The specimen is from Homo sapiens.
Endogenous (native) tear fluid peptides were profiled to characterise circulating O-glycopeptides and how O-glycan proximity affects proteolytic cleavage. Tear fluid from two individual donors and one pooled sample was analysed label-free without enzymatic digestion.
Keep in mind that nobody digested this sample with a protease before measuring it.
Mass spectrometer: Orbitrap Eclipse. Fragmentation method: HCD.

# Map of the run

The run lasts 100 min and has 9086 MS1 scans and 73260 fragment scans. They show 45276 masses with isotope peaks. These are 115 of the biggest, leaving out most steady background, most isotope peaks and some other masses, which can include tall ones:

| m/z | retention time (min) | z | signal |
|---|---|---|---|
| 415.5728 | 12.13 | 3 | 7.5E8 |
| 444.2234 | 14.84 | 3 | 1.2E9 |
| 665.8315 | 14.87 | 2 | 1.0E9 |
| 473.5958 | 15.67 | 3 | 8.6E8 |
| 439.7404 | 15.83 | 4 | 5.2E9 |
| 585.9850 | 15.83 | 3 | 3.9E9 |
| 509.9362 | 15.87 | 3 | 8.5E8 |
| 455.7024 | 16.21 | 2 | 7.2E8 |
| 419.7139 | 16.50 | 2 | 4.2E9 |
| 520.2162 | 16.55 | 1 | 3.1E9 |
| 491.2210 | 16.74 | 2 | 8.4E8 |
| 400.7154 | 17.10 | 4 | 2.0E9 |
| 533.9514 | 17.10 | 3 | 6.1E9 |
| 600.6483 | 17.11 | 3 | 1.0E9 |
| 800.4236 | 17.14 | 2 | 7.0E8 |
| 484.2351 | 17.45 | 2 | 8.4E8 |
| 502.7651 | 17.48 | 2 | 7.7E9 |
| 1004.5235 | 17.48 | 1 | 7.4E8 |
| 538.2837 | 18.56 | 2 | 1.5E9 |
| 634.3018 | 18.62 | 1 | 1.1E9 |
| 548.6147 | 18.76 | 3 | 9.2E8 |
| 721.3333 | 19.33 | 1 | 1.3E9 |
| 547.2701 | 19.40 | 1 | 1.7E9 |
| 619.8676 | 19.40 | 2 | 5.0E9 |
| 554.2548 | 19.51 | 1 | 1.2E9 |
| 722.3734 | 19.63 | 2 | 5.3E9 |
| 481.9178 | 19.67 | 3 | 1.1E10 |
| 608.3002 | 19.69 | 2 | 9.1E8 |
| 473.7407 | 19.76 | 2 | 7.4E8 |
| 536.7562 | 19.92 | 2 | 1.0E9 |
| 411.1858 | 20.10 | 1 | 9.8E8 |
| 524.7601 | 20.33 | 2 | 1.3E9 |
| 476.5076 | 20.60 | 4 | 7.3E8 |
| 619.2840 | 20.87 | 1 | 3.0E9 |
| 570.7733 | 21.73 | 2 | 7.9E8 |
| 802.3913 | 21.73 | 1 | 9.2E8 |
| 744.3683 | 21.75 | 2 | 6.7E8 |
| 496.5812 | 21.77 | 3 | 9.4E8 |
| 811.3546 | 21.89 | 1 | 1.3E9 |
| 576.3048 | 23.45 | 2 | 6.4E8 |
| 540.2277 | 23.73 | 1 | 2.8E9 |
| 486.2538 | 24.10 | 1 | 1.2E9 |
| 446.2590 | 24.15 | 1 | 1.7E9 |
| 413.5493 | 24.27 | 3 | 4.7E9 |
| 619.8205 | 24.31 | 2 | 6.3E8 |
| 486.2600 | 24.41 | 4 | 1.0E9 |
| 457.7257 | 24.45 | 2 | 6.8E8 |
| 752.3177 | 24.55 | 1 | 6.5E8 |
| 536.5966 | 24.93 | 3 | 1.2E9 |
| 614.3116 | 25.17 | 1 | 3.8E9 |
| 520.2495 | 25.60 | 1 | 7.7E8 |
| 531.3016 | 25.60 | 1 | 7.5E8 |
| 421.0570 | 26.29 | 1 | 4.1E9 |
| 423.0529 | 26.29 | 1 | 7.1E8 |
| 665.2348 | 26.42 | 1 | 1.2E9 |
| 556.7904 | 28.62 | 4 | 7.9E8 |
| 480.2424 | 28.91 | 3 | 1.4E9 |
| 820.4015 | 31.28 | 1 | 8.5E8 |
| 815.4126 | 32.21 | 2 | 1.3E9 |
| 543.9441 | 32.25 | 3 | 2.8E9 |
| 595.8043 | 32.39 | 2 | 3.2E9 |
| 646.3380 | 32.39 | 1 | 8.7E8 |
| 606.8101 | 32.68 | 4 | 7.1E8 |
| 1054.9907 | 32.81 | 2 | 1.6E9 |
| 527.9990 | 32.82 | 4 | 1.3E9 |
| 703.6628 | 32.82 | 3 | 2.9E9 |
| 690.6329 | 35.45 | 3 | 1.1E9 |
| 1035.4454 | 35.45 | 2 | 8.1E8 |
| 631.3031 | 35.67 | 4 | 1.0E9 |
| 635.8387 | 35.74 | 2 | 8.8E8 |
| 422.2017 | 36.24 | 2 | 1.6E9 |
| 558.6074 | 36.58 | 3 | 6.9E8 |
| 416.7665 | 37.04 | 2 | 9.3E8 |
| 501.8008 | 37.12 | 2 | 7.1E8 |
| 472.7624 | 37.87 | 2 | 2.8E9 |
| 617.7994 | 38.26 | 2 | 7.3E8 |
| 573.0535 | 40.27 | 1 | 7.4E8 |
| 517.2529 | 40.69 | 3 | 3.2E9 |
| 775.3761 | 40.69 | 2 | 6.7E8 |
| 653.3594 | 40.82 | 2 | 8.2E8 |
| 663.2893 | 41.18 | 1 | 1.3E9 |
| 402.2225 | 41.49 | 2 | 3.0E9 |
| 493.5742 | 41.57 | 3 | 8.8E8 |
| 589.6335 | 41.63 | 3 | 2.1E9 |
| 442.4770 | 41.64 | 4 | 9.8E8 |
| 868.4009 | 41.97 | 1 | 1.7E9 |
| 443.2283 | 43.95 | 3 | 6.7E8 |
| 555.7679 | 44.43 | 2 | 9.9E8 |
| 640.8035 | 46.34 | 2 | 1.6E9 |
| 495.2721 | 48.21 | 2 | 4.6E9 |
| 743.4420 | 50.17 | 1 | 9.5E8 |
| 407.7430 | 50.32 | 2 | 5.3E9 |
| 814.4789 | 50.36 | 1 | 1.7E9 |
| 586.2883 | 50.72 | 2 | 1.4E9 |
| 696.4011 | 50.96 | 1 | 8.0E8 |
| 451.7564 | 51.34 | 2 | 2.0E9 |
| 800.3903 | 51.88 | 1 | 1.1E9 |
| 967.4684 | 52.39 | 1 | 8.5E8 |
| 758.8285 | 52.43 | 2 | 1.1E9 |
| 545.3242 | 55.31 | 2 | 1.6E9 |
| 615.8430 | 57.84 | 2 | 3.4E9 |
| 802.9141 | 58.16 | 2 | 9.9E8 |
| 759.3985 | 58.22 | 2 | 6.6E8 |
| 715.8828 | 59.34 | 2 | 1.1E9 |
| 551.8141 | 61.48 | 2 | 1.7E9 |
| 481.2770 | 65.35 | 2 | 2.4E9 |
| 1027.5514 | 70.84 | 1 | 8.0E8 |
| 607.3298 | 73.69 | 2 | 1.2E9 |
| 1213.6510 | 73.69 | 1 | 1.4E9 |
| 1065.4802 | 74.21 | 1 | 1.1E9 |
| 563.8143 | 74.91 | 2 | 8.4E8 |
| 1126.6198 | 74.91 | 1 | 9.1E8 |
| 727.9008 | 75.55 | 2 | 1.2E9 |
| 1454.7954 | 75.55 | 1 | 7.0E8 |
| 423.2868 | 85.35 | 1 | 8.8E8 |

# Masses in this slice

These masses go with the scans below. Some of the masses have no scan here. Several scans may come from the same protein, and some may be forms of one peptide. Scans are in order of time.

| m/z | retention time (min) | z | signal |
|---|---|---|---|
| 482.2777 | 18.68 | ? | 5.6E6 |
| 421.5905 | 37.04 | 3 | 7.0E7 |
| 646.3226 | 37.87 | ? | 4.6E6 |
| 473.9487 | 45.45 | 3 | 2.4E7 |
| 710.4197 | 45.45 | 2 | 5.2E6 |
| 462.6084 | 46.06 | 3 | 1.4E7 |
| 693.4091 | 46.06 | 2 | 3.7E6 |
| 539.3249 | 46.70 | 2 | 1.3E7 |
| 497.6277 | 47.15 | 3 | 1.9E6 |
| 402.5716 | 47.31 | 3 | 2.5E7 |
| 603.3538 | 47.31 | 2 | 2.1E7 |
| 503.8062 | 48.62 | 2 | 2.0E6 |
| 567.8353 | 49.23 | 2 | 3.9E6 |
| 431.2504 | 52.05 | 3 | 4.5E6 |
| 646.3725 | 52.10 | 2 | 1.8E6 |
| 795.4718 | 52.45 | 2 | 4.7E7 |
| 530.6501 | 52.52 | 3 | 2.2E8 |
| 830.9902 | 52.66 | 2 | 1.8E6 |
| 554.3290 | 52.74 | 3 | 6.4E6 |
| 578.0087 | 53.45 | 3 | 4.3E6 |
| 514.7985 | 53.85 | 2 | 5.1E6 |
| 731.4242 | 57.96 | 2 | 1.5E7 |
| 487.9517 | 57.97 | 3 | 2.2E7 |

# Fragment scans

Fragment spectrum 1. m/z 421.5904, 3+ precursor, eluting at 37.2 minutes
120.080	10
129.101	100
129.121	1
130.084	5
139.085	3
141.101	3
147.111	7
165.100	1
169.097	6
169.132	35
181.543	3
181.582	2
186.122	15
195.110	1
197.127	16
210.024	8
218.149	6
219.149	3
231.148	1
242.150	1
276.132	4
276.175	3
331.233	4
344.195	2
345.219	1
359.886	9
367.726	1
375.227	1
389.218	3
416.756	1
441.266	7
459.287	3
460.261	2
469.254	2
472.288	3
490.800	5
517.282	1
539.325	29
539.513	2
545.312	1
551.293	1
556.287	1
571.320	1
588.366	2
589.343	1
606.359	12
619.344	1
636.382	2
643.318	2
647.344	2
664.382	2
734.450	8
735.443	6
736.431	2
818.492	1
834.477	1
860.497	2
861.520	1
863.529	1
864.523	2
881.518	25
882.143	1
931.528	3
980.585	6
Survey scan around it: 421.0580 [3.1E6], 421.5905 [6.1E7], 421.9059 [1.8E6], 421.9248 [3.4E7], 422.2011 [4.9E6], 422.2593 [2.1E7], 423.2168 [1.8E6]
Identified fragments: 120.08: imm F | 129.10: y(1)-H2O+ | 130.08: y(1)-NH3+ | 147.11: y(1)+ | 169.10: b(2)-NH3+ | 186.12: b(2)+ | 218.15: y(2)+ | 331.23: y(3)+ | 344.20: internal-PVF | 359.89: y(9)+++ | 367.73: y(6)++ | 389.22: internal-FQL | 441.27: y(7)++ | 459.29: y(4)+ | 472.29: internal-KPVF | 490.80: y(8)++ | 539.33: y(9)++ | 551.29: internal-FKFQ | 589.34: y(5)-NH3+ | 606.36: y(5)+ | 734.45: y(6)+ | 881.52: y(7)+ | 980.59: y(8)+
Suggested sequence: GKPVFKFQLAK
Confidence: confident, 99%

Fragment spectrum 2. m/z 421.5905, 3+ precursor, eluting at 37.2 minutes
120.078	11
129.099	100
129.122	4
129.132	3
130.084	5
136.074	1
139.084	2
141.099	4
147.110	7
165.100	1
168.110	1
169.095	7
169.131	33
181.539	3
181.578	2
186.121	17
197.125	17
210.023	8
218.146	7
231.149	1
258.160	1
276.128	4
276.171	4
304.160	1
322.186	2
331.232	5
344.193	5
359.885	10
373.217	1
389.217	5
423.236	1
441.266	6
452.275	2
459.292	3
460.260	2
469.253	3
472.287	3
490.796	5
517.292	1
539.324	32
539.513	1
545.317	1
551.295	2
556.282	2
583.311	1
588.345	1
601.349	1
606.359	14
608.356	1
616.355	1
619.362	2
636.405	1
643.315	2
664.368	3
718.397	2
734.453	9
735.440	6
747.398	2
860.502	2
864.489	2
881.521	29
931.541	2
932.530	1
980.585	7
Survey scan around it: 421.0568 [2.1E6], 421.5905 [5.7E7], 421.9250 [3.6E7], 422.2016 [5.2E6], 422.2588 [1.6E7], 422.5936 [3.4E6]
The same precursor as scan 1 and at about the same time. Recurring here: scan 1's y(5)+, y(6)+, y(7)+, y(7)++, y(8)+, y(8)++, y(9)++ and y(9)+++.
Identified fragments: 120.08: imm F | 130.08: y(1)-NH3+ | 147.11: y(1)+ | 168.11: b(2)-H2O+ | 169.10: b(2)-NH3+ | 186.12: b(2)+ | 218.15: y(2)+ | 331.23: y(3)+ | 344.19: internal-PVF | 359.89: y(9)+++ | 389.22: internal-FQL | 423.24: internal-FKF | 441.27: y(7)++ | 459.29: y(4)+ | 472.29: internal-KPVF | 490.80: y(8)++ | 539.32: y(9)++ | 551.30: internal-FKFQ | 606.36: y(5)+ | 734.45: y(6)+ | 864.49: y(7)-NH3+ | 881.52: y(7)+ | 932.53: b(8)+ | 980.59: y(8)+
Suggested sequence: GKPVFKFQLAK
Confidence: confident, 99%

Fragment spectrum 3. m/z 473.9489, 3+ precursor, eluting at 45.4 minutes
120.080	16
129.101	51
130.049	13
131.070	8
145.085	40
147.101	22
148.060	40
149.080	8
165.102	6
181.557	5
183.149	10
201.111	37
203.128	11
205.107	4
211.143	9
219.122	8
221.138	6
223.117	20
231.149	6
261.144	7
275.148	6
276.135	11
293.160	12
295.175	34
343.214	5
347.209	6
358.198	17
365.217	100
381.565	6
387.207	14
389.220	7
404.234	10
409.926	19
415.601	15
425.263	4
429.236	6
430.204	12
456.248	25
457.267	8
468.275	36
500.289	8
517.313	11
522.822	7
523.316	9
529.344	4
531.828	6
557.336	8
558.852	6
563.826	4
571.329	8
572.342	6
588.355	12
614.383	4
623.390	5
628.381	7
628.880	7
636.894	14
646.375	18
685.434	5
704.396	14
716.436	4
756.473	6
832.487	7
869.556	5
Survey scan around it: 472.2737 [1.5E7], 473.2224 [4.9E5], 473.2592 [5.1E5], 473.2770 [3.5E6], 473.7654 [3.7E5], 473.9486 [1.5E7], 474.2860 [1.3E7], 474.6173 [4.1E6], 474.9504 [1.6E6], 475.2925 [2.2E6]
Identified fragments: 120.08: imm F | 130.05: y(1)-H2O+ | 148.06: y(1)+ | 261.14: y(2)+ | 347.21: internal-AKF | 358.20: y(3)+ | 387.21: b(3)-NH3+ | 389.22: internal-FQL | 404.23: b(3)+ | 429.24: y(4)+ | 468.28: precursor-NH3+++ | 500.29: b(4)-NH3+ | 517.31: b(4)+ | 522.82: b(9)-H2O++ | 523.32: b(9)-NH3++ | 531.83: b(9)++ | 557.34: y(5)+ | 563.83: y(10)-H2O++ | 571.33: b(5)-NH3+ | 588.36: b(5)+ | 628.38: b(11)-NH3++ | 628.88: b(11)-NH3++ 13C | 636.89: b(11)++ | 646.38: y(11)++ | 704.40: y(6)+ | 716.44: b(6)+ | 832.49: y(7)+
Suggested sequence: KFQLAKFKAPLE
Confidence: confident, 99%

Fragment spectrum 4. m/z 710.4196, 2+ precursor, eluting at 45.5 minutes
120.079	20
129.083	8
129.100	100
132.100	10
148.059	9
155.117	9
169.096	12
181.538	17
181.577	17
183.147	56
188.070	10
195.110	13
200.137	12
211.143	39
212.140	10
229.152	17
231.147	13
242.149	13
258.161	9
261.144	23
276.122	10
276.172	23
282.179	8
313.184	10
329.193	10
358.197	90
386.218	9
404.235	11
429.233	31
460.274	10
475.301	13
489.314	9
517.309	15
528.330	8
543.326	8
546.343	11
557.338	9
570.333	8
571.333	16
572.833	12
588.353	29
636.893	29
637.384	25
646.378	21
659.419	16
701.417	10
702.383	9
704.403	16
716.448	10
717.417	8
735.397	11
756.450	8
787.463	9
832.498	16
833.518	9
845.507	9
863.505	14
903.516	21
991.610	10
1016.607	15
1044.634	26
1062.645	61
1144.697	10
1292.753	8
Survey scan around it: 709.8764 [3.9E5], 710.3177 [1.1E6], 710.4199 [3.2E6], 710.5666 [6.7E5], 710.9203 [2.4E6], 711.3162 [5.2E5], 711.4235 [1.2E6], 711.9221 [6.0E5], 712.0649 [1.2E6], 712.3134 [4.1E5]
Same neutral mass as scan 3, in a different charge state and at about the same time. Recurring here: scan 3's y(1)+, y(2)+, y(3)+, y(4)+, y(5)+, y(6)+, y(7)+ and y(11)++.
Identified fragments: 120.08: imm F | 148.06: y(1)+ | 169.10: internal-AP | 183.15: internal-PL-CO | 200.14: internal-AK | 211.14: internal-PL | 242.15: internal-QL | 258.16: b(2)-H2O+ | 261.14: y(2)+ | 276.17: b(2)+ | 282.18: internal-APL | 358.20: y(3)+ | 386.22: b(3)-H2O+ | 404.24: b(3)+ | 429.23: y(4)+ | 475.30: internal-AKFK | 489.31: a(4)+ | 517.31: b(4)+ | 557.34: y(5)+ | 570.33: b(5)-H2O+ | 571.33: b(5)-NH3+ | 572.83: y(10)++ | 588.35: b(5)+ | 636.89: b(11)++ | 646.38: y(11)++ | 701.42: precursor-H2O++ | 704.40: y(6)+ | 716.45: b(6)+ | 832.50: y(7)+ | 845.51: b(7)-H2O+ | 863.51: b(7)+ | 903.52: y(8)+ | 991.61: b(8)+ | 1016.61: y(9)+ | 1044.63: b(9)-H2O+ | 1062.65: b(9)+
Suggested sequence: KFQLAKFKAPLE
Confidence: confident, 99%

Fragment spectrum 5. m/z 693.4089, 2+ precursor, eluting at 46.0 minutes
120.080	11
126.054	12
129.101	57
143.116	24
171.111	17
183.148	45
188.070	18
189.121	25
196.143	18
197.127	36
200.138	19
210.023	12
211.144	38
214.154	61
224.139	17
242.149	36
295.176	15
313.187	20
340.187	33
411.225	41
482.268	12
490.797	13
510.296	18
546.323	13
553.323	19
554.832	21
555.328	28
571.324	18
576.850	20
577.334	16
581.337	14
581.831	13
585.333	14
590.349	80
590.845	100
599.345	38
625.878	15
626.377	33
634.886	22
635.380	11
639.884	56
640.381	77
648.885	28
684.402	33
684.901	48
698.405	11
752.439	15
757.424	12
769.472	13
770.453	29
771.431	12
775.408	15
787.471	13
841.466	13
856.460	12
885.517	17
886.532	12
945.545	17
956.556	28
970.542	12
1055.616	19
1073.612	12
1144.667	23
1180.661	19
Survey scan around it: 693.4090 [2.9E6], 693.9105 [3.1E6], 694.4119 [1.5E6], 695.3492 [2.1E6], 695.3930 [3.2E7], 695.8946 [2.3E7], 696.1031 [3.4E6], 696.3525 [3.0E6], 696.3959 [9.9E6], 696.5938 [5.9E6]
Identified fragments: 120.08: imm F | 171.11: y(2)-H2O+ | 183.15: internal-PL-CO | 189.12: y(2)+ | 200.14: internal-AK | 211.14: internal-PL | 214.15: a(2)+ | 224.14: b(2)-H2O+ | 242.15: b(2)+ | 295.18: b(3)-H2O+ | 313.19: b(3)+ | 340.19: internal-PLE | 411.23: internal-APLE | 490.80: b(9)-NH3++ | 554.83: b(10)-H2O++ | 555.33: b(10)-NH3++ | 571.32: b(5)-NH3+ | 581.34: y(6)-H2O+ | 590.35: b(11)-H2O++ | 590.85: b(11)-NH3++ | 599.35: y(6)+ | 639.88: b(12)-H2O++ | 640.38: b(12)-NH3++ | 648.89: b(12)++ | 684.40: precursor-H2O++ | 684.90: precursor-NH3++ | 769.47: b(7)-H2O+ | 770.45: b(7)-NH3+ | 787.47: b(7)+ | 945.55: y(9)+ | 1055.62: y(10)-H2O+ | 1144.67: y(11)+ | 1180.66: b(11)-NH3+
Suggested sequence: QLAKFKAPLEAVA
Confidence: confident, 99%

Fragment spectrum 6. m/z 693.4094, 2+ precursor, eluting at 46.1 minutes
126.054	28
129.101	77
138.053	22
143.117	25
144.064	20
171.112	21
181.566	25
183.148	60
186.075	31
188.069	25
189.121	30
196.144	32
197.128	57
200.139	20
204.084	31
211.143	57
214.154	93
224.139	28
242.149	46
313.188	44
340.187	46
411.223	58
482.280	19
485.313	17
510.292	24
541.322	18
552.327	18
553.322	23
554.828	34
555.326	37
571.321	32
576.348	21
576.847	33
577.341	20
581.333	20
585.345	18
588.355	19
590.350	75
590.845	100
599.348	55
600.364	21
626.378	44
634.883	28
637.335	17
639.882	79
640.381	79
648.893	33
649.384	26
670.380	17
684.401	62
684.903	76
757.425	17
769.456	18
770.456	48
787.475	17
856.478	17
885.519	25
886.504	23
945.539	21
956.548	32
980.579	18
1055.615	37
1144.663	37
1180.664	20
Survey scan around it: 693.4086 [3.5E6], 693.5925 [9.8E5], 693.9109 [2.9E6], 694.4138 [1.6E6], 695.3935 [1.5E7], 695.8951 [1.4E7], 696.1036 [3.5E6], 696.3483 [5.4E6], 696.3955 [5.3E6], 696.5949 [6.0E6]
Same precursor as scan 5 and at about the same time. The peaks in common include that scan's b(2)+, b(3)+, b(7)+, b(12)++, y(2)+, y(6)+, y(9)+ and y(11)+.
Identified fragments: 171.11: y(2)-H2O+ | 183.15: internal-PL-CO | 189.12: y(2)+ | 200.14: internal-AK | 211.14: internal-PL | 214.15: a(2)+ | 224.14: b(2)-H2O+ | 242.15: b(2)+ | 313.19: b(3)+ | 340.19: internal-PLE | 411.22: internal-APLE | 510.29: internal-PLEAV | 554.83: b(10)-H2O++ | 555.33: b(10)-NH3++ | 571.32: b(5)-NH3+ | 581.33: y(6)-H2O+ | 588.36: b(5)+ | 590.35: b(11)-H2O++ | 590.85: b(11)-NH3++ | 599.35: y(6)+ | 639.88: b(12)-H2O++ | 640.38: b(12)-NH3++ | 648.89: b(12)++ | 670.38: y(7)+ | 684.40: precursor-H2O++ | 684.90: precursor-NH3++ | 770.46: b(7)-NH3+ | 787.48: b(7)+ | 945.54: y(9)+ | 980.58: b(9)-NH3+ | 1055.62: y(10)-H2O+ | 1144.66: y(11)+ | 1180.66: b(11)-NH3+
Suggested sequence: QLAKFKAPLEAVA
Confidence: confident, 99%

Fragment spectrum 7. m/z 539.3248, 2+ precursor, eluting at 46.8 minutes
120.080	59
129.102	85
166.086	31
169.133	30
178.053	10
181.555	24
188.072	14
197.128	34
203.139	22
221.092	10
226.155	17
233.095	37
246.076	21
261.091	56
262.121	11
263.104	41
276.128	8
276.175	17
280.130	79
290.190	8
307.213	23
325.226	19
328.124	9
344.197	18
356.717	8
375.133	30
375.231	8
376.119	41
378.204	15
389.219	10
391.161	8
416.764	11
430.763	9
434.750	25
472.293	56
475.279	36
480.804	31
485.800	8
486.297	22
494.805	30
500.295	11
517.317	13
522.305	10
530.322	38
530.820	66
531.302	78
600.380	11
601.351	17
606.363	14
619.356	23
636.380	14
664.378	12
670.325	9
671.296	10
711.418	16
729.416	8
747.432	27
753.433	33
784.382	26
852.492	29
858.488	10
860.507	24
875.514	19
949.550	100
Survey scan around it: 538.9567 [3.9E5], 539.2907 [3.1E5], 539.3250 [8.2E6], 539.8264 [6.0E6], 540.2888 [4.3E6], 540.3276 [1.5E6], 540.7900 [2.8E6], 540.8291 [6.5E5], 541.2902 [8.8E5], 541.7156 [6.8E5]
Identified fragments: 120.08: imm F | 203.14: y(2)+ | 226.16: b(2)+ | 307.21: b(3)-H2O+ | 325.23: b(3)+ | 344.20: internal-PVF | 389.22: internal-FQL | 472.29: b(4)+ | 475.28: y(8)++ | 485.80: b(8)-H2O++ | 486.30: b(8)-NH3++ | 494.81: b(8)++ | 517.32: internal-KFQL | 522.31: internal-VFKF | 530.32: precursor-H2O++ | 530.82: precursor-NH3++ | 600.38: b(5)+ | 606.36: y(5)+ | 753.43: y(6)+ | 852.49: y(7)+ | 858.49: b(7)-NH3+ | 875.51: b(7)+ | 949.55: y(8)+
Suggested sequence: KPVFKFQLA
Confidence: confident, 99%

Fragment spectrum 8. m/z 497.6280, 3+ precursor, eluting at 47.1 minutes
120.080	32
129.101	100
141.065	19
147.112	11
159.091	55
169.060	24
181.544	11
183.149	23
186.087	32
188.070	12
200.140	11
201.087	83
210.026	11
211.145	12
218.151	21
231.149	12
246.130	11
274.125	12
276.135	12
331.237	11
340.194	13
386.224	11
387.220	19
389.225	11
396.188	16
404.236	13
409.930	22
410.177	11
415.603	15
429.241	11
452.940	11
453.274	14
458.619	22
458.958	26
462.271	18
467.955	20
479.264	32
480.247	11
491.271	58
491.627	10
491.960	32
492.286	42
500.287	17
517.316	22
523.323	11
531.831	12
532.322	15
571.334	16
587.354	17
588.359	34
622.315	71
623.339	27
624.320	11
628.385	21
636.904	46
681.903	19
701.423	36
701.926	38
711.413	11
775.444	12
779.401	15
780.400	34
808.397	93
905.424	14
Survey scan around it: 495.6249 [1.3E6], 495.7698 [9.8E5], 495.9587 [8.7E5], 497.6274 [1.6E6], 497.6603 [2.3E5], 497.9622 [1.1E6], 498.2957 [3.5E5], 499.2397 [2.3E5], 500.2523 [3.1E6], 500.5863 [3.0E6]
Relative to scan 3, this peptide measures about 71.04 Da heavier. Shared peaks include that scan's b(3)+, b(4)+, b(5)+, b(9)++ and b(11)++. Shifted by that mass, divided by the ion's charge: scan 3's y(3)+ to 429.24 (y(4)+ here), y(6)+ to 775.44 (y(7)+ here), y(11)++ to 681.90 (y(12)++ here).
Identified fragments: 120.08: imm F | 201.09: y(2)-H2O+ | 340.19: internal-PLE | 386.22: b(3)-H2O+ | 389.23: internal-FQL | 404.24: b(3)+ | 429.24: y(4)+ | 491.63: precursor-H2O+++ | 491.96: precursor-NH3+++ | 500.29: b(4)-NH3+ | 517.32: b(4)+ | 523.32: b(9)-NH3++ | 531.83: b(9)++ | 571.33: b(5)-NH3+ | 588.36: b(5)+ | 628.39: b(11)-NH3++ | 636.90: b(11)++ | 681.90: y(12)++ | 701.42: b(12)++ | 701.93: b(12)++ 13C | 775.44: y(7)+
Suggested sequence: KFQLAKFKAPLEA
Confidence: confident, 99%
Likely interfering peptide: ANWMC(+57.02)LAK [z=2] - 331.24: y(3)+ | 491.27: y(4)+ | 622.32: y(5)+ | 808.40: y(6)+

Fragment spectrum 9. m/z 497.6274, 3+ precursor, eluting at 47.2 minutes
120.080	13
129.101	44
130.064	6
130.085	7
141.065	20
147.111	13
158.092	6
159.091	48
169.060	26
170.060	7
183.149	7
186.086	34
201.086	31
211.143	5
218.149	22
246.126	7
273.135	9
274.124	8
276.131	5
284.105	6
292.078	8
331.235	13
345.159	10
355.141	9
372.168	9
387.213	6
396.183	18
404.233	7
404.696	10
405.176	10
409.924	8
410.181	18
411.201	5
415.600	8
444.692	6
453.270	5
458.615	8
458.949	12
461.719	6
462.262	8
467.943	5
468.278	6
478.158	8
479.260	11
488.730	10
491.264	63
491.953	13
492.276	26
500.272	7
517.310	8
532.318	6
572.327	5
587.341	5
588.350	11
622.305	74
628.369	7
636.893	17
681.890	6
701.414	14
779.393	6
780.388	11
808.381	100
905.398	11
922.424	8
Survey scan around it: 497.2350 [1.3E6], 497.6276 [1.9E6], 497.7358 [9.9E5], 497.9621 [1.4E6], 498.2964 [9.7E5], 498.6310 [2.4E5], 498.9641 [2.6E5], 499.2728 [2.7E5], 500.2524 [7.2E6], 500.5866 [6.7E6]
Same precursor as scan 8 and at about the same time. Shared peaks include scan 8's b(3)+, b(4)+, b(5)+, b(11)++, b(12)++ and y(12)++.
Identified fragments: 120.08: imm F | 201.09: y(2)-H2O+ | 404.23: b(3)+ | 491.95: precursor-NH3+++ | 500.27: y(5)+ | 517.31: b(4)+ | 588.35: b(5)+ | 628.37: y(6)+ | 636.89: b(11)++ | 681.89: y(12)++ | 701.41: b(12)++
Suggested sequence: KFQLAKFKAPLEA
Confidence: probable, 90%
Likely interfering peptide: ANWMC(+57.02)LAK [z=2] - 147.11: y(1)+ | 186.09: b(2)+ | 218.15: y(2)+ | 331.24: y(3)+ | 372.17: b(3)+ | 491.26: y(4)+ | 622.31: y(5)+ | 808.38: y(6)+ | 922.42: y(7)+

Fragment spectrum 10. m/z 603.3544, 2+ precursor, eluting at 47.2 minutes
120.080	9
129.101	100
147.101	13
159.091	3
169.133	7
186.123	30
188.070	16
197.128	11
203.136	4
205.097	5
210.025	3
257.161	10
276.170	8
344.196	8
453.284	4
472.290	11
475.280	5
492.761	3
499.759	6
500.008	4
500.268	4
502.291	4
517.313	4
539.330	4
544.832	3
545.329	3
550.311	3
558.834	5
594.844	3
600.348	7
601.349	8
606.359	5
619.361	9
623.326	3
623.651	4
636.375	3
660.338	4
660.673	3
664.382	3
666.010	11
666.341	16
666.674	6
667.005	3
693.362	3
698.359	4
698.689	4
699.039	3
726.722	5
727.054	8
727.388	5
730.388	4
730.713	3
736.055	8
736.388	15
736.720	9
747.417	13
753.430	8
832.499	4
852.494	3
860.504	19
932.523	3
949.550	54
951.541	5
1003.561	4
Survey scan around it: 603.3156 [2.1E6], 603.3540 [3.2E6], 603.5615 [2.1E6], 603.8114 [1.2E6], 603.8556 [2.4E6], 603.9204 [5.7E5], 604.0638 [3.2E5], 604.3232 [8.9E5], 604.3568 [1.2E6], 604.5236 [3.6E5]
Relative to scan 7, the neutral mass is about 128.06 Da heavier. The peaks in common include that scan's y(2)+, y(5)+, y(6)+, y(7)+, y(8)+ and y(8)++. Shifted by that mass, divided by the ion's charge: scan 7's b(3)+ to 453.28 (b(5)+ here), b(4)+ to 600.35 (b(6)+ here), b(7)+ to 1003.56 (b(9)+ here), b(8)++ to 558.83 (b(10)++ here).
Identified fragments: 120.08: imm F | 203.14: y(2)+ | 257.16: b(3)+ | 344.20: internal-PVF | 453.28: b(5)+ | 472.29: internal-KPVF | 475.28: y(8)++ | 502.29: b(9)++ | 517.31: internal-KFQL | 539.33: y(9)++ | 550.31: b(10)-NH3++ | 558.83: b(10)++ | 594.84: precursor-NH3++ | 600.35: b(6)+ | 606.36: y(5)+ | 619.36: internal-PVFKF | 736.39: y(6)-NH3+ | 747.42: internal-PVFKFQ | 753.43: y(6)+ | 852.49: y(7)+ | 932.52: y(8)-NH3+ | 949.55: y(8)+ | 1003.56: b(9)+
Suggested sequence: AGKPVFKFQLA
Confidence: confident, 98%

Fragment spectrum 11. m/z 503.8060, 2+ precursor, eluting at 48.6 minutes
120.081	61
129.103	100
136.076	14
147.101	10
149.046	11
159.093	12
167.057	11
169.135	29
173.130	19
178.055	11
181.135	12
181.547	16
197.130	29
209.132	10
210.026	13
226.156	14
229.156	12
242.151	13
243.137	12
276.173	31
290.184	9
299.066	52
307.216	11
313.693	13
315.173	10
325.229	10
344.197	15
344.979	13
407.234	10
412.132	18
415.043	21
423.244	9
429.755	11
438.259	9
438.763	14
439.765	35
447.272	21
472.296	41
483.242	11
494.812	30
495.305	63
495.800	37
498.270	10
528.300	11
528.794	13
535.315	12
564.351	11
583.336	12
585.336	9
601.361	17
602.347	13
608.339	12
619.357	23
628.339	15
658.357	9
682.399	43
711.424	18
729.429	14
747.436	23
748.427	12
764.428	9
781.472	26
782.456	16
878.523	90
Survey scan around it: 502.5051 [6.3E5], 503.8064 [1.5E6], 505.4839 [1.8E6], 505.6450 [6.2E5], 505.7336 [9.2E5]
Against scan 7, this peptide measures about 71.04 Da lighter. Shared peaks include scan 7's b(2)+, b(3)+ and b(4)+. Moved by the same mass, divided by the ion's charge: scan 7's y(6)+ to 682.40 (y(5)+ here), y(7)+ to 781.47 (y(6)+ here), y(8)+ to 878.52 (y(7)+ here), y(8)++ to 439.77 (y(7)++ here).
Identified fragments: 120.08: imm F | 209.13: b(2)-NH3+ | 226.16: b(2)+ | 242.15: y(2)-H2O+ | 243.14: y(2)-NH3+ | 307.22: b(3)-H2O+ | 325.23: b(3)+ | 407.23: y(3)+ | 423.24: internal-FKF | 429.76: b(7)-NH3++ | 438.26: b(7)++ | 439.77: y(7)++ | 472.30: b(4)+ | 494.81: precursor-H2O++ | 495.31: precursor-NH3++ | 682.40: y(5)+ | 764.43: y(6)-NH3+ | 781.47: y(6)+ | 878.52: y(7)+
Suggested sequence: KPVFKFQL
Confidence: confident, 99%

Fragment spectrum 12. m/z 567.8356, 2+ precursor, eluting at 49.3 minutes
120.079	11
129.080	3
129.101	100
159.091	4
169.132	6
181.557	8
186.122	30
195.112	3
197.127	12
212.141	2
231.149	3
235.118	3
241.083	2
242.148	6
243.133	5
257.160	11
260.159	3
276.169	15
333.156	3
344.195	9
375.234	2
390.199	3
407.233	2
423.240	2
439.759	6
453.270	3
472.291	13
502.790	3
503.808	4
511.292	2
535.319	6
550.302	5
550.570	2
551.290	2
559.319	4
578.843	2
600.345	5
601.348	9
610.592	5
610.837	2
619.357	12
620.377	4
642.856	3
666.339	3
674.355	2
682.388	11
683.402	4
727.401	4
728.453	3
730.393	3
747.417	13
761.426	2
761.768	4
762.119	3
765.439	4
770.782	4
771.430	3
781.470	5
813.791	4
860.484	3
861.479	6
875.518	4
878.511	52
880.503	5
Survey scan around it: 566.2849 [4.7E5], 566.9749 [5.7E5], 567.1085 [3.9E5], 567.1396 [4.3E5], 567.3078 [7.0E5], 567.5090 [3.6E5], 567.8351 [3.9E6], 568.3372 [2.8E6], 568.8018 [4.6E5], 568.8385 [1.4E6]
Relative to scan 10, the neutral mass is about 71.04 Da lighter. Shared peaks include scan 10's b(3)+ and b(6)+. Moved by the same mass, divided by the ion's charge: scan 10's y(5)+ to 535.32 (y(4)+ here), y(6)+ to 682.39 (y(5)+ here), y(7)+ to 781.47 (y(6)+ here), y(8)+ to 878.51 (y(7)+ here), y(8)++ to 439.76 (y(7)++ here).
Identified fragments: 120.08: imm F | 242.15: y(2)-H2O+ | 243.13: y(2)-NH3+ | 257.16: b(3)+ | 260.16: y(2)+ | 344.20: internal-PVF | 390.20: y(3)-NH3+ | 407.23: y(3)+ | 423.24: internal-FKF | 439.76: y(7)++ | 472.29: internal-KPVF | 503.81: y(8)++ | 535.32: y(4)+ | 559.32: precursor-NH3++ | 600.35: b(6)+ | 619.36: internal-PVFKF | 682.39: y(5)+ | 728.45: b(7)+ | 747.42: internal-PVFKFQ | 781.47: y(6)+ | 861.48: y(7)-NH3+ | 875.52: b(8)+ | 878.51: y(7)+
Suggested sequence: AGKPVFKFQL
Confidence: confident, 99%

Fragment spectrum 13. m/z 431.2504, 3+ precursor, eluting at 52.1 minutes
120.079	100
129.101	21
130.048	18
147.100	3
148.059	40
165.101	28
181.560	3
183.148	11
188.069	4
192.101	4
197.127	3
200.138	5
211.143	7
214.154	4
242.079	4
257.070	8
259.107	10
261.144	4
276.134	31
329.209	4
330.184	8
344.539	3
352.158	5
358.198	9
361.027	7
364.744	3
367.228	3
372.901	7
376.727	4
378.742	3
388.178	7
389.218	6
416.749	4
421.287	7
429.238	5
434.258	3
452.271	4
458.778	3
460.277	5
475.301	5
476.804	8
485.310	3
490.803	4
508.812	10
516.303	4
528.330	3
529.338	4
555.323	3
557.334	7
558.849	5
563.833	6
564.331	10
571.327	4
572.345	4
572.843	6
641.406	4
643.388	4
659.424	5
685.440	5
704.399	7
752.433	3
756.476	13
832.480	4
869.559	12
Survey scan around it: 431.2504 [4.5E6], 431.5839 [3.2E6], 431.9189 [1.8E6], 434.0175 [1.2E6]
Compared with scan 4, the neutral mass is about 128.10 Da lighter. Recurring here: scan 4's y(1)+, y(2)+, y(3)+, y(4)+, y(5)+, y(6)+ and y(7)+. Moved by the same mass, divided by the ion's charge: scan 4's b(3)+ to 276.13 (b(2)+ here), b(4)+ to 389.22 (b(3)+ here), b(11)++ to 572.84 (b(10)++ here).
Identified fragments: 120.08: imm F | 130.05: y(1)-H2O+ | 148.06: y(1)+ | 183.15: internal-PL-CO | 200.14: internal-AK | 211.14: internal-PL | 259.11: b(2)-NH3+ | 261.14: y(2)+ | 276.13: b(2)+ | 358.20: y(3)+ | 389.22: b(3)+ | 416.75: y(7)++ | 429.24: y(4)+ | 452.27: y(8)++ | 458.78: b(8)-H2O++ | 475.30: internal-AKFK | 508.81: y(9)++ | 516.30: b(9)++ | 557.33: y(5)+ | 563.83: b(10)-H2O++ | 564.33: b(10)-NH3++ | 571.33: b(5)-NH3+ | 572.84: b(10)++ | 704.40: y(6)+ | 832.48: y(7)+
Suggested sequence: FQLAKFKAPLE
Confidence: confident, 99%

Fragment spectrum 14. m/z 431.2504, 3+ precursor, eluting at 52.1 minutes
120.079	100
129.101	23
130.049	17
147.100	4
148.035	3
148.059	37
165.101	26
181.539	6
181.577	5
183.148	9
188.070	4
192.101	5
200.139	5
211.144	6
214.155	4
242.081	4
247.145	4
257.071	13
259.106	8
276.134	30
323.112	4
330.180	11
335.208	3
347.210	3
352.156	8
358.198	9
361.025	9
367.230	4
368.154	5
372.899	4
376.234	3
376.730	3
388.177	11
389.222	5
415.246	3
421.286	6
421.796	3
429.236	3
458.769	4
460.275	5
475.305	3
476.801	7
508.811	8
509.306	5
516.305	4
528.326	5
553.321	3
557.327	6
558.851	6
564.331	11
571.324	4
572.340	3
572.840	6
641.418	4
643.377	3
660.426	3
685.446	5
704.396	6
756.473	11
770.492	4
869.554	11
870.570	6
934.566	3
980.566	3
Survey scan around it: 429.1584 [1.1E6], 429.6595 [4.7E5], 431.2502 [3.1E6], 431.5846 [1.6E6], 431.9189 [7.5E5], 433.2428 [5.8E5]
The same precursor as scan 13 and at about the same time. Shared peaks include that scan's b(9)++, b(10)++, y(1)+, y(3)+, y(4)+, y(5)+, y(6)+ and y(9)++.
Identified fragments: 120.08: imm F | 130.05: y(1)-H2O+ | 148.06: y(1)+ | 183.15: internal-PL-CO | 200.14: internal-AK | 211.14: internal-PL | 259.11: b(2)-NH3+ | 276.13: b(2)+ | 347.21: internal-AKF | 358.20: y(3)+ | 389.22: b(3)+ | 429.24: y(4)+ | 458.77: b(8)-H2O++ | 475.31: internal-AKFK | 508.81: y(9)++ | 516.31: b(9)++ | 557.33: y(5)+ | 564.33: b(10)-NH3++ | 571.32: b(5)-NH3+ | 572.84: b(10)++ | 704.40: y(6)+ | 934.57: b(8)+
Suggested sequence: FQLAKFKAPLE
Confidence: confident, 99%

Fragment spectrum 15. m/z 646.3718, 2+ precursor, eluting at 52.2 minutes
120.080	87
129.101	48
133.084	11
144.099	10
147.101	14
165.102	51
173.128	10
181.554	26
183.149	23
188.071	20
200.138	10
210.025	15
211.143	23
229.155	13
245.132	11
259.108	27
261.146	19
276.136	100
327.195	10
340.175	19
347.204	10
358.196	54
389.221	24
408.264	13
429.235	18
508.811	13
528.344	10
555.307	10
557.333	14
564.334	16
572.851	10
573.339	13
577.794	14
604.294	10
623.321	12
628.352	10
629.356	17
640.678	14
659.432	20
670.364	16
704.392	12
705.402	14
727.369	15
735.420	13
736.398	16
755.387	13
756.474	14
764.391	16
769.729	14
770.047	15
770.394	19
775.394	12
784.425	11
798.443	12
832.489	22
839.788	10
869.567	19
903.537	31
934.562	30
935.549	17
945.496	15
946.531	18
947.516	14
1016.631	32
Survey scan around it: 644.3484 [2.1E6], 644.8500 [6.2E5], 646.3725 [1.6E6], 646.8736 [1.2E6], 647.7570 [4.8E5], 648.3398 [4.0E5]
Same neutral mass as scan 13, at another charge and at about the same time. Recurring here: that scan's b(10)++, y(2)+, y(3)+, y(4)+, y(5)+, y(6)+, y(7)+ and y(9)++.
Identified fragments: 120.08: imm F | 183.15: internal-PL-CO | 211.14: internal-PL | 259.11: b(2)-NH3+ | 261.15: y(2)+ | 276.14: b(2)+ | 358.20: y(3)+ | 389.22: b(3)+ | 429.24: y(4)+ | 508.81: y(9)++ | 557.33: y(5)+ | 564.33: b(10)-NH3++ | 572.85: b(10)++ | 704.39: y(6)+ | 735.42: b(6)+ | 832.49: y(7)+ | 903.54: y(8)+ | 934.56: b(8)+ | 1016.63: y(9)+
Suggested sequence: FQLAKFKAPLE
Confidence: confident, 99%

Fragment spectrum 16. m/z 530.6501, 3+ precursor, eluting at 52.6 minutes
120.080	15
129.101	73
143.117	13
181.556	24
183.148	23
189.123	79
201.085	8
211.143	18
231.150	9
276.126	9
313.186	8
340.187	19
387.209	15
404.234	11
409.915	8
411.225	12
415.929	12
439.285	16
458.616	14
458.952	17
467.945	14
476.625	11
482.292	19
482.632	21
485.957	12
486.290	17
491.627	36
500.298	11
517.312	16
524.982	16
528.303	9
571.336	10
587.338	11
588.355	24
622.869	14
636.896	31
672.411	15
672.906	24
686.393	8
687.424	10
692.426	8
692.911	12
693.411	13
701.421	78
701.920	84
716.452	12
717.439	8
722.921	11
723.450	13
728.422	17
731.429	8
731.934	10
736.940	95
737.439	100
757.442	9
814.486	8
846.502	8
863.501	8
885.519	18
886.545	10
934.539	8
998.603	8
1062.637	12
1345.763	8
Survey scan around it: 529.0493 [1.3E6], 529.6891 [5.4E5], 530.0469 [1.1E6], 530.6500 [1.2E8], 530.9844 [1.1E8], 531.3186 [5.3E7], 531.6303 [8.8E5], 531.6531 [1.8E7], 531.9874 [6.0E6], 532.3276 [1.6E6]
Relative to scan 8, the neutral mass is about 99.07 Da heavier. Shared peaks include scan 8's b(3)+, b(4)+, b(5)+, b(11)++ and b(12)++. Shifted by that mass, divided by the ion's charge: scan 8's y(4)+ to 528.30 (y(5)+ here), y(12)++ to 731.43 (y(13)++ here).
Identified fragments: 120.08: imm F | 189.12: y(2)+ | 313.19: internal-QLA | 340.19: internal-PLE | 387.21: b(3)-NH3+ | 404.23: b(3)+ | 411.23: internal-APLE | 517.31: b(4)+ | 524.98: precursor-NH3+++ | 528.30: y(5)+ | 588.36: b(5)+ | 636.90: b(11)++ | 692.91: b(12)-NH3++ | 693.41: b(12)-NH3++ 13C | 701.42: b(12)++ | 701.92: b(12)++ 13C | 716.45: b(6)+ | 722.92: y(13)-NH3++ | 728.42: b(13)-NH3++ | 731.43: y(13)++ | 731.93: y(13)++ 13C | 736.94: b(13)++ | 737.44: b(13)++ 13C | 846.50: b(7)-NH3+ | 863.50: b(7)+ | 1062.64: b(9)+
Suggested sequence: KFQLAKFKAPLEAV
Confidence: confident, 99%

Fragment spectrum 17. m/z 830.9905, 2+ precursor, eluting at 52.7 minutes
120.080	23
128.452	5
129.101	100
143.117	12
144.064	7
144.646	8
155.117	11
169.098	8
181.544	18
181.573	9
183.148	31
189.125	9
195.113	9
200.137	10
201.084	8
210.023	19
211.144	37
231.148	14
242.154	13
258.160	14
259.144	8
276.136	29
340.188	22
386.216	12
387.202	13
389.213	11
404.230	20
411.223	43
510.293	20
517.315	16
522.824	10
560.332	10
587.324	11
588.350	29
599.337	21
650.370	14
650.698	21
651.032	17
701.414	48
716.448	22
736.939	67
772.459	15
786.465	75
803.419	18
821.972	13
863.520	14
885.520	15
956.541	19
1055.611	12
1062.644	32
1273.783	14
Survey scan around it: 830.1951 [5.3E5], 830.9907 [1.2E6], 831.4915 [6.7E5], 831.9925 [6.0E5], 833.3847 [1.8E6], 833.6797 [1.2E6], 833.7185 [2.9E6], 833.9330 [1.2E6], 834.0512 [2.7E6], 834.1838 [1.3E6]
Against scan 16, the neutral mass is about 71.04 Da heavier. Recurring here: scan 16's b(3)+, b(4)+, b(5)+, b(6)+, b(7)+, b(9)+, b(12)++ and b(13)++. Shifted by that mass: scan 16's y(5)+ to 599.34 (y(6)+ here).
Identified fragments: 120.08: imm F | 169.10: internal-AP | 183.15: internal-PL-CO | 189.13: y(2)+ | 211.14: internal-PL | 258.16: b(2)-H2O+ | 259.14: b(2)-NH3+ | 276.14: internal-FQ | 340.19: internal-PLE | 386.22: b(3)-H2O+ | 387.20: b(3)-NH3+ | 404.23: b(3)+ | 411.22: internal-APLE | 510.29: internal-PLEAV | 517.32: b(4)+ | 522.82: b(9)-H2O++ | 588.35: b(5)+ | 599.34: y(6)+ | 701.41: b(12)++ | 716.45: b(6)+ | 736.94: b(13)++ | 786.47: b(14)++ | 821.97: precursor-H2O++ | 863.52: b(7)+ | 1055.61: y(10)-H2O+ | 1062.64: b(9)+
Suggested sequence: KFQLAKFKAPLEAVA
Confidence: confident, 99%

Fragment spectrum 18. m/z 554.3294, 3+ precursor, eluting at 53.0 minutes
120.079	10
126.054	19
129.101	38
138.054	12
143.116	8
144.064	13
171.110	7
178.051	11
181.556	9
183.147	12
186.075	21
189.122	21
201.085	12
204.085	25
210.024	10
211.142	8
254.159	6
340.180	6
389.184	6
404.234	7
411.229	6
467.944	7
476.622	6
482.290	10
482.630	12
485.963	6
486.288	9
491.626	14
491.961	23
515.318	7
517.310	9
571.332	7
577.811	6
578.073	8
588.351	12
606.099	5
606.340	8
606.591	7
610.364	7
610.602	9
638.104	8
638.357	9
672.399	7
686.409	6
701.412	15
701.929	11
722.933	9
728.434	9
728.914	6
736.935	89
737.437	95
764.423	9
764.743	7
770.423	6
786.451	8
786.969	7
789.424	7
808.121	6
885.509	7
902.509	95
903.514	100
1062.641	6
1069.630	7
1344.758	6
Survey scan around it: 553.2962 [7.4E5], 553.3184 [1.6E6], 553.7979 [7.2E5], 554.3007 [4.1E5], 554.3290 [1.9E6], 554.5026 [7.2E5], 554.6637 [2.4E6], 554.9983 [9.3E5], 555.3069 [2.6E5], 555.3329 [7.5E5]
Same neutral mass as scan 17, in a different charge state and at about the same time. The peaks in common include that scan's b(3)+, b(4)+, b(5)+, b(9)+, b(12)++, b(13)++, b(14)++ and y(2)+.
Identified fragments: 120.08: imm F | 171.11: y(2)-H2O+ | 189.12: y(2)+ | 404.23: b(3)+ | 517.31: b(4)+ | 571.33: b(5)-NH3+ | 588.35: b(5)+ | 701.41: b(12)++ | 736.94: b(13)++ | 737.44: b(13)++ 13C | 786.45: b(14)++ | 1062.64: b(9)+
Suggested sequence: KFQLAKFKAPLEAVA
Confidence: probable, 90%

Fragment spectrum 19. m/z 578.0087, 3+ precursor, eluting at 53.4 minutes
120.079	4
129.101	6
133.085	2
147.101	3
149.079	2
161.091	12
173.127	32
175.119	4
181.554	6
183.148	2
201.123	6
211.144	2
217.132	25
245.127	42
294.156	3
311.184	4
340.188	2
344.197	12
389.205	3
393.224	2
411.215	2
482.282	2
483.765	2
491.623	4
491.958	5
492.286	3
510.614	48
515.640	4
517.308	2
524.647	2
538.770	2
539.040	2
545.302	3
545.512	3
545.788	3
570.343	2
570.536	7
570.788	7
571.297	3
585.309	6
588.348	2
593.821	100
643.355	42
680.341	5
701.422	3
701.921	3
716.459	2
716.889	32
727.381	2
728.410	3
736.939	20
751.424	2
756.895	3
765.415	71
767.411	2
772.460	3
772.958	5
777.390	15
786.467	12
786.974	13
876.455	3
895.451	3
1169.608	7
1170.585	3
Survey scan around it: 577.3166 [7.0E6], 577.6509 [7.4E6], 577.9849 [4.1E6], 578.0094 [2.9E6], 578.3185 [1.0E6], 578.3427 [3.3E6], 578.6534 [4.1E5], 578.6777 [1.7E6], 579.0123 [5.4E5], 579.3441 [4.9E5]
Compared with scan 17, the neutral mass is about 71.04 Da heavier. Shared peaks include scan 17's b(4)+, b(5)+, b(6)+, b(12)++, b(13)++ and b(14)++.
Identified fragments: 120.08: imm F | 161.09: y(2)+ | 517.31: b(4)+ | 570.34: b(5)-H2O+ | 588.35: b(5)+ | 701.42: b(12)++ | 701.92: b(12)++ 13C | 716.46: b(6)+ | 728.41: b(13)-NH3++ | 736.94: b(13)++ | 786.47: b(14)++ | 786.97: b(14)++ 13C
Suggested sequence: KFQLAKFKAPLEAVAA
Confidence: probable, 90%

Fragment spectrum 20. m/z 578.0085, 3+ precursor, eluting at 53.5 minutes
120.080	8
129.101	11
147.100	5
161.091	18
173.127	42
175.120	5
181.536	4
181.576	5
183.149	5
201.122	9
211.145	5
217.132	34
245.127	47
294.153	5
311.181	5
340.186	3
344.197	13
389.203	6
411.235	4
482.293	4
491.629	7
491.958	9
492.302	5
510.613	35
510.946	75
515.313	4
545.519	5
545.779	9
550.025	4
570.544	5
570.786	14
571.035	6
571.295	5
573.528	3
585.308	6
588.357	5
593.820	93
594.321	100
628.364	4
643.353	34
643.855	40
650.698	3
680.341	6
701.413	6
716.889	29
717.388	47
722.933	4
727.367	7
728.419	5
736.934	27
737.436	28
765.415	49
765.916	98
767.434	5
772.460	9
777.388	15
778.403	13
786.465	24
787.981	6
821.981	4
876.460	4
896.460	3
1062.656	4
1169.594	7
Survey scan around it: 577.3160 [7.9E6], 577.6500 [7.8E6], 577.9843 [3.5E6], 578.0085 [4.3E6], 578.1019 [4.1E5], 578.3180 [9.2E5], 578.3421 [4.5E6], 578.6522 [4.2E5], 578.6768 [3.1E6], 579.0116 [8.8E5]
The same precursor as scan 19 and at about the same time. Recurring here: that scan's b(5)+, b(12)++, b(13)++, b(14)++ and y(2)+.
Identified fragments: 120.08: imm F | 161.09: y(2)+ | 588.36: b(5)+ | 701.41: b(12)++ | 728.42: b(13)-NH3++ | 736.93: b(13)++ | 737.44: b(13)++ 13C | 786.47: b(14)++ | 821.98: b(15)++ | 1062.66: b(9)+
Suggested sequence: KFQLAKFKAPLEAVAA
Confidence: probable, 90%

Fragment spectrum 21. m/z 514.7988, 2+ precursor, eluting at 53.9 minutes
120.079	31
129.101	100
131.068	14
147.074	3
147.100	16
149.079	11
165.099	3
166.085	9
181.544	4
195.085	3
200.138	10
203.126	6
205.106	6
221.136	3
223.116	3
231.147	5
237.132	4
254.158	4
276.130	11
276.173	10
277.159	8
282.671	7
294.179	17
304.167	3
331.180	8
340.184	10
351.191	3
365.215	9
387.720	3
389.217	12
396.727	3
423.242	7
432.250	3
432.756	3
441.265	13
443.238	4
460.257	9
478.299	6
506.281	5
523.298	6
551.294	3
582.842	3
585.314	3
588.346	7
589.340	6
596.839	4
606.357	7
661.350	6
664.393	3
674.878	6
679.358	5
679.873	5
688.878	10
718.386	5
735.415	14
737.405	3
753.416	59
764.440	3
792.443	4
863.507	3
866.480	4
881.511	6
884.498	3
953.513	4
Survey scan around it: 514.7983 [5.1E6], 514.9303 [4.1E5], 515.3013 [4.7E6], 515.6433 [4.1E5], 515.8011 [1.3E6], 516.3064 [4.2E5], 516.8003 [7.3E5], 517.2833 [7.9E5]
Identified fragments: 120.08: imm F | 166.09: y(1)+ | 276.17: b(2)+ | 294.18: y(2)+ | 365.22: y(3)+ | 389.22: internal-FQL | 423.24: b(3)+ | 432.76: y(7)-NH3++ | 441.27: y(7)++ | 478.30: y(4)+ | 506.28: precursor-NH3++ | 523.30: a(4)+ | 551.29: b(4)+ | 589.34: y(5)-NH3+ | 606.36: y(5)+ | 718.39: b(6)-NH3+ | 735.42: b(6)+ | 753.42: y(6)+ | 863.51: b(7)+ | 881.51: y(7)+
Suggested sequence: FKFQLAKF
Confidence: confident, 99%

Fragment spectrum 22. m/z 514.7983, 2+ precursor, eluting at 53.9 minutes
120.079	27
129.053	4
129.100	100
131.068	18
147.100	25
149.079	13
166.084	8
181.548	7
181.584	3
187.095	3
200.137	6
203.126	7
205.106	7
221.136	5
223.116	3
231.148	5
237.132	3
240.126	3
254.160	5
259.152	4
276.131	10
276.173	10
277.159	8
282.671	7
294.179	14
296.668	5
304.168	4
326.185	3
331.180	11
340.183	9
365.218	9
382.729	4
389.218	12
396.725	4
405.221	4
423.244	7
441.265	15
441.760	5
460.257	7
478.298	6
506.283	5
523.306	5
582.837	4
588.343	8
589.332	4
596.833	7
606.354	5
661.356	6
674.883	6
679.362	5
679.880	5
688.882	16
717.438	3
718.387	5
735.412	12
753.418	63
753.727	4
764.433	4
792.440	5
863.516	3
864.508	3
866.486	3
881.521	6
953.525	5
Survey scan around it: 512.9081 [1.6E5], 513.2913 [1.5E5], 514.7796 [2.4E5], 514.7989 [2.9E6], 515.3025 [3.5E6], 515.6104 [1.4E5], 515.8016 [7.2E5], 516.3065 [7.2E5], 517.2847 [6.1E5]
The same precursor as scan 21 and at about the same time. The peaks in common include scan 21's y(1)+, y(2)+, y(3)+, y(4)+, y(5)+, y(6)+, y(7)+ and y(7)++.
Identified fragments: 120.08: imm F | 166.08: y(1)+ | 276.17: b(2)+ | 277.16: y(2)-NH3+ | 294.18: y(2)+ | 365.22: y(3)+ | 389.22: internal-FQL | 405.22: b(3)-H2O+ | 423.24: b(3)+ | 441.27: y(7)++ | 460.26: internal-FQLA | 478.30: y(4)+ | 506.28: precursor-NH3++ | 589.33: y(5)-NH3+ | 606.35: y(5)+ | 718.39: b(6)-NH3+ | 735.41: b(6)+ | 753.42: y(6)+ | 863.52: b(7)+ | 864.51: y(7)-NH3+ | 881.52: y(7)+
Suggested sequence: FKFQLAKF
Confidence: confident, 99%

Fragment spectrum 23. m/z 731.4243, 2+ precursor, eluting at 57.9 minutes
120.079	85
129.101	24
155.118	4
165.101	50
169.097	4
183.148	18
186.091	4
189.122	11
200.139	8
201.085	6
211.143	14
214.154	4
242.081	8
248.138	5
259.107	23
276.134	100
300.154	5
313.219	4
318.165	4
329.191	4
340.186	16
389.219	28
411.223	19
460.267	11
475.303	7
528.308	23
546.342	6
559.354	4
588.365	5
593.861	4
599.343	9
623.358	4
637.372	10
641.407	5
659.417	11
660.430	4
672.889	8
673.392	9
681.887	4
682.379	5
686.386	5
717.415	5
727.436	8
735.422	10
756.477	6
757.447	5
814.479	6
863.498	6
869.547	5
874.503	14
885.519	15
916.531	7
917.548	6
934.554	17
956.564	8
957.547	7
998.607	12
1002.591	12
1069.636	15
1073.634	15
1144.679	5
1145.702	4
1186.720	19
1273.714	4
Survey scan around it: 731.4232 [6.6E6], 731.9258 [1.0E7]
Relative to scan 16, this peptide measures about 128.09 Da lighter. The peaks in common include that scan's y(2)+ and y(5)+. Moved by the same mass, divided by the ion's charge: scan 16's b(3)+ to 276.13 (b(2)+ here), b(4)+ to 389.22 (b(3)+ here), b(7)+ to 735.42 (b(6)+ here), b(9)+ to 934.55 (b(8)+ here), b(12)++ to 637.37 (b(11)++ here).
Identified fragments: 120.08: imm F | 169.10: internal-AP | 183.15: internal-PL-CO | 189.12: y(2)+ | 200.14: internal-AK | 201.09: internal-EA | 211.14: internal-PL | 248.14: a(2)+ | 259.11: b(2)-NH3+ | 276.13: b(2)+ | 300.15: y(3)-H2O+ | 318.17: y(3)+ | 340.19: internal-PLE | 389.22: b(3)+ | 411.22: internal-APLE | 475.30: internal-AKFK | 528.31: y(5)+ | 593.86: y(11)++ | 599.34: y(6)+ | 637.37: b(11)++ | 672.89: b(12)++ | 673.39: b(12)++ 13C | 717.42: b(6)-H2O+ | 727.44: y(7)+ | 735.42: b(6)+ | 863.50: b(7)+ | 874.50: y(8)+ | 916.53: b(8)-H2O+ | 934.55: b(8)+ | 1002.59: y(9)+ | 1073.63: y(10)+ | 1144.68: b(10)+ | 1186.72: y(11)+ | 1273.71: b(11)+
Suggested sequence: FQLAKFKAPLEAV
Confidence: confident, 99%

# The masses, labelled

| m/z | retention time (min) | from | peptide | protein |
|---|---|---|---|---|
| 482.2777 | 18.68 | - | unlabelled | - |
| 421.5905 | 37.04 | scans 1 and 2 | GKPVFKFQLAK | SCGB1D1 |
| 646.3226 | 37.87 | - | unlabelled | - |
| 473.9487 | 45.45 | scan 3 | KFQLAKFKAPLE | SCGB1D1 |
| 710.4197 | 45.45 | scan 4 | KFQLAKFKAPLE | SCGB1D1 |
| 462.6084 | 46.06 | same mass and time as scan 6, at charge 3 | QLAKFKAPLEAVA | SCGB1D1 |
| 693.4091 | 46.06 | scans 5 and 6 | QLAKFKAPLEAVA | SCGB1D1 |
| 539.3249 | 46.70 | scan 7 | KPVFKFQLA | SCGB1D1 |
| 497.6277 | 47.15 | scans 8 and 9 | KFQLAKFKAPLEA | SCGB1D1 |
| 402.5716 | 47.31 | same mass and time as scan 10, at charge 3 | AGKPVFKFQLA | SCGB1D1 |
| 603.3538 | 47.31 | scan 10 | AGKPVFKFQLA | SCGB1D1 |
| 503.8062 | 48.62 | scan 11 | KPVFKFQL | SCGB1D1 |
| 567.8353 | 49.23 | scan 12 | AGKPVFKFQL | SCGB1D1 |
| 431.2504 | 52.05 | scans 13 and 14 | FQLAKFKAPLE | SCGB1D1 |
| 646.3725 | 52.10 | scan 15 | FQLAKFKAPLE | SCGB1D1 |
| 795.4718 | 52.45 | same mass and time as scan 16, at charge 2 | KFQLAKFKAPLEAV | SCGB1D1 |
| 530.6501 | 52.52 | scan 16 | KFQLAKFKAPLEAV | SCGB1D1 |
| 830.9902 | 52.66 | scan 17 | KFQLAKFKAPLEAVA | SCGB1D1 |
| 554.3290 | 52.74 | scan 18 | KFQLAKFKAPLEAVA | SCGB1D1 |
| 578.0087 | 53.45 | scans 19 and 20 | KFQLAKFKAPLEAVAA | SCGB1D1 |
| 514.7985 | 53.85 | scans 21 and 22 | FKFQLAKF | SCGB1D1 |
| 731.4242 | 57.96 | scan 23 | FQLAKFKAPLEAV | SCGB1D1 |
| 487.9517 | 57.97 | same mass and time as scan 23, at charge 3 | FQLAKFKAPLEAV | SCGB1D1 |

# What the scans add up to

- Scans 1, 2, 3, 4, 5, 6, 7, 8, 9, 10, 11, 12, 13, 14, 15, 16, 17, 18, 19, 20, 21, 22 and 23: 14 peptides of Secretoglobin family 1D member 1 (SCGB1D1, O95968). These scans cover residues 37-58 of its 90 residues.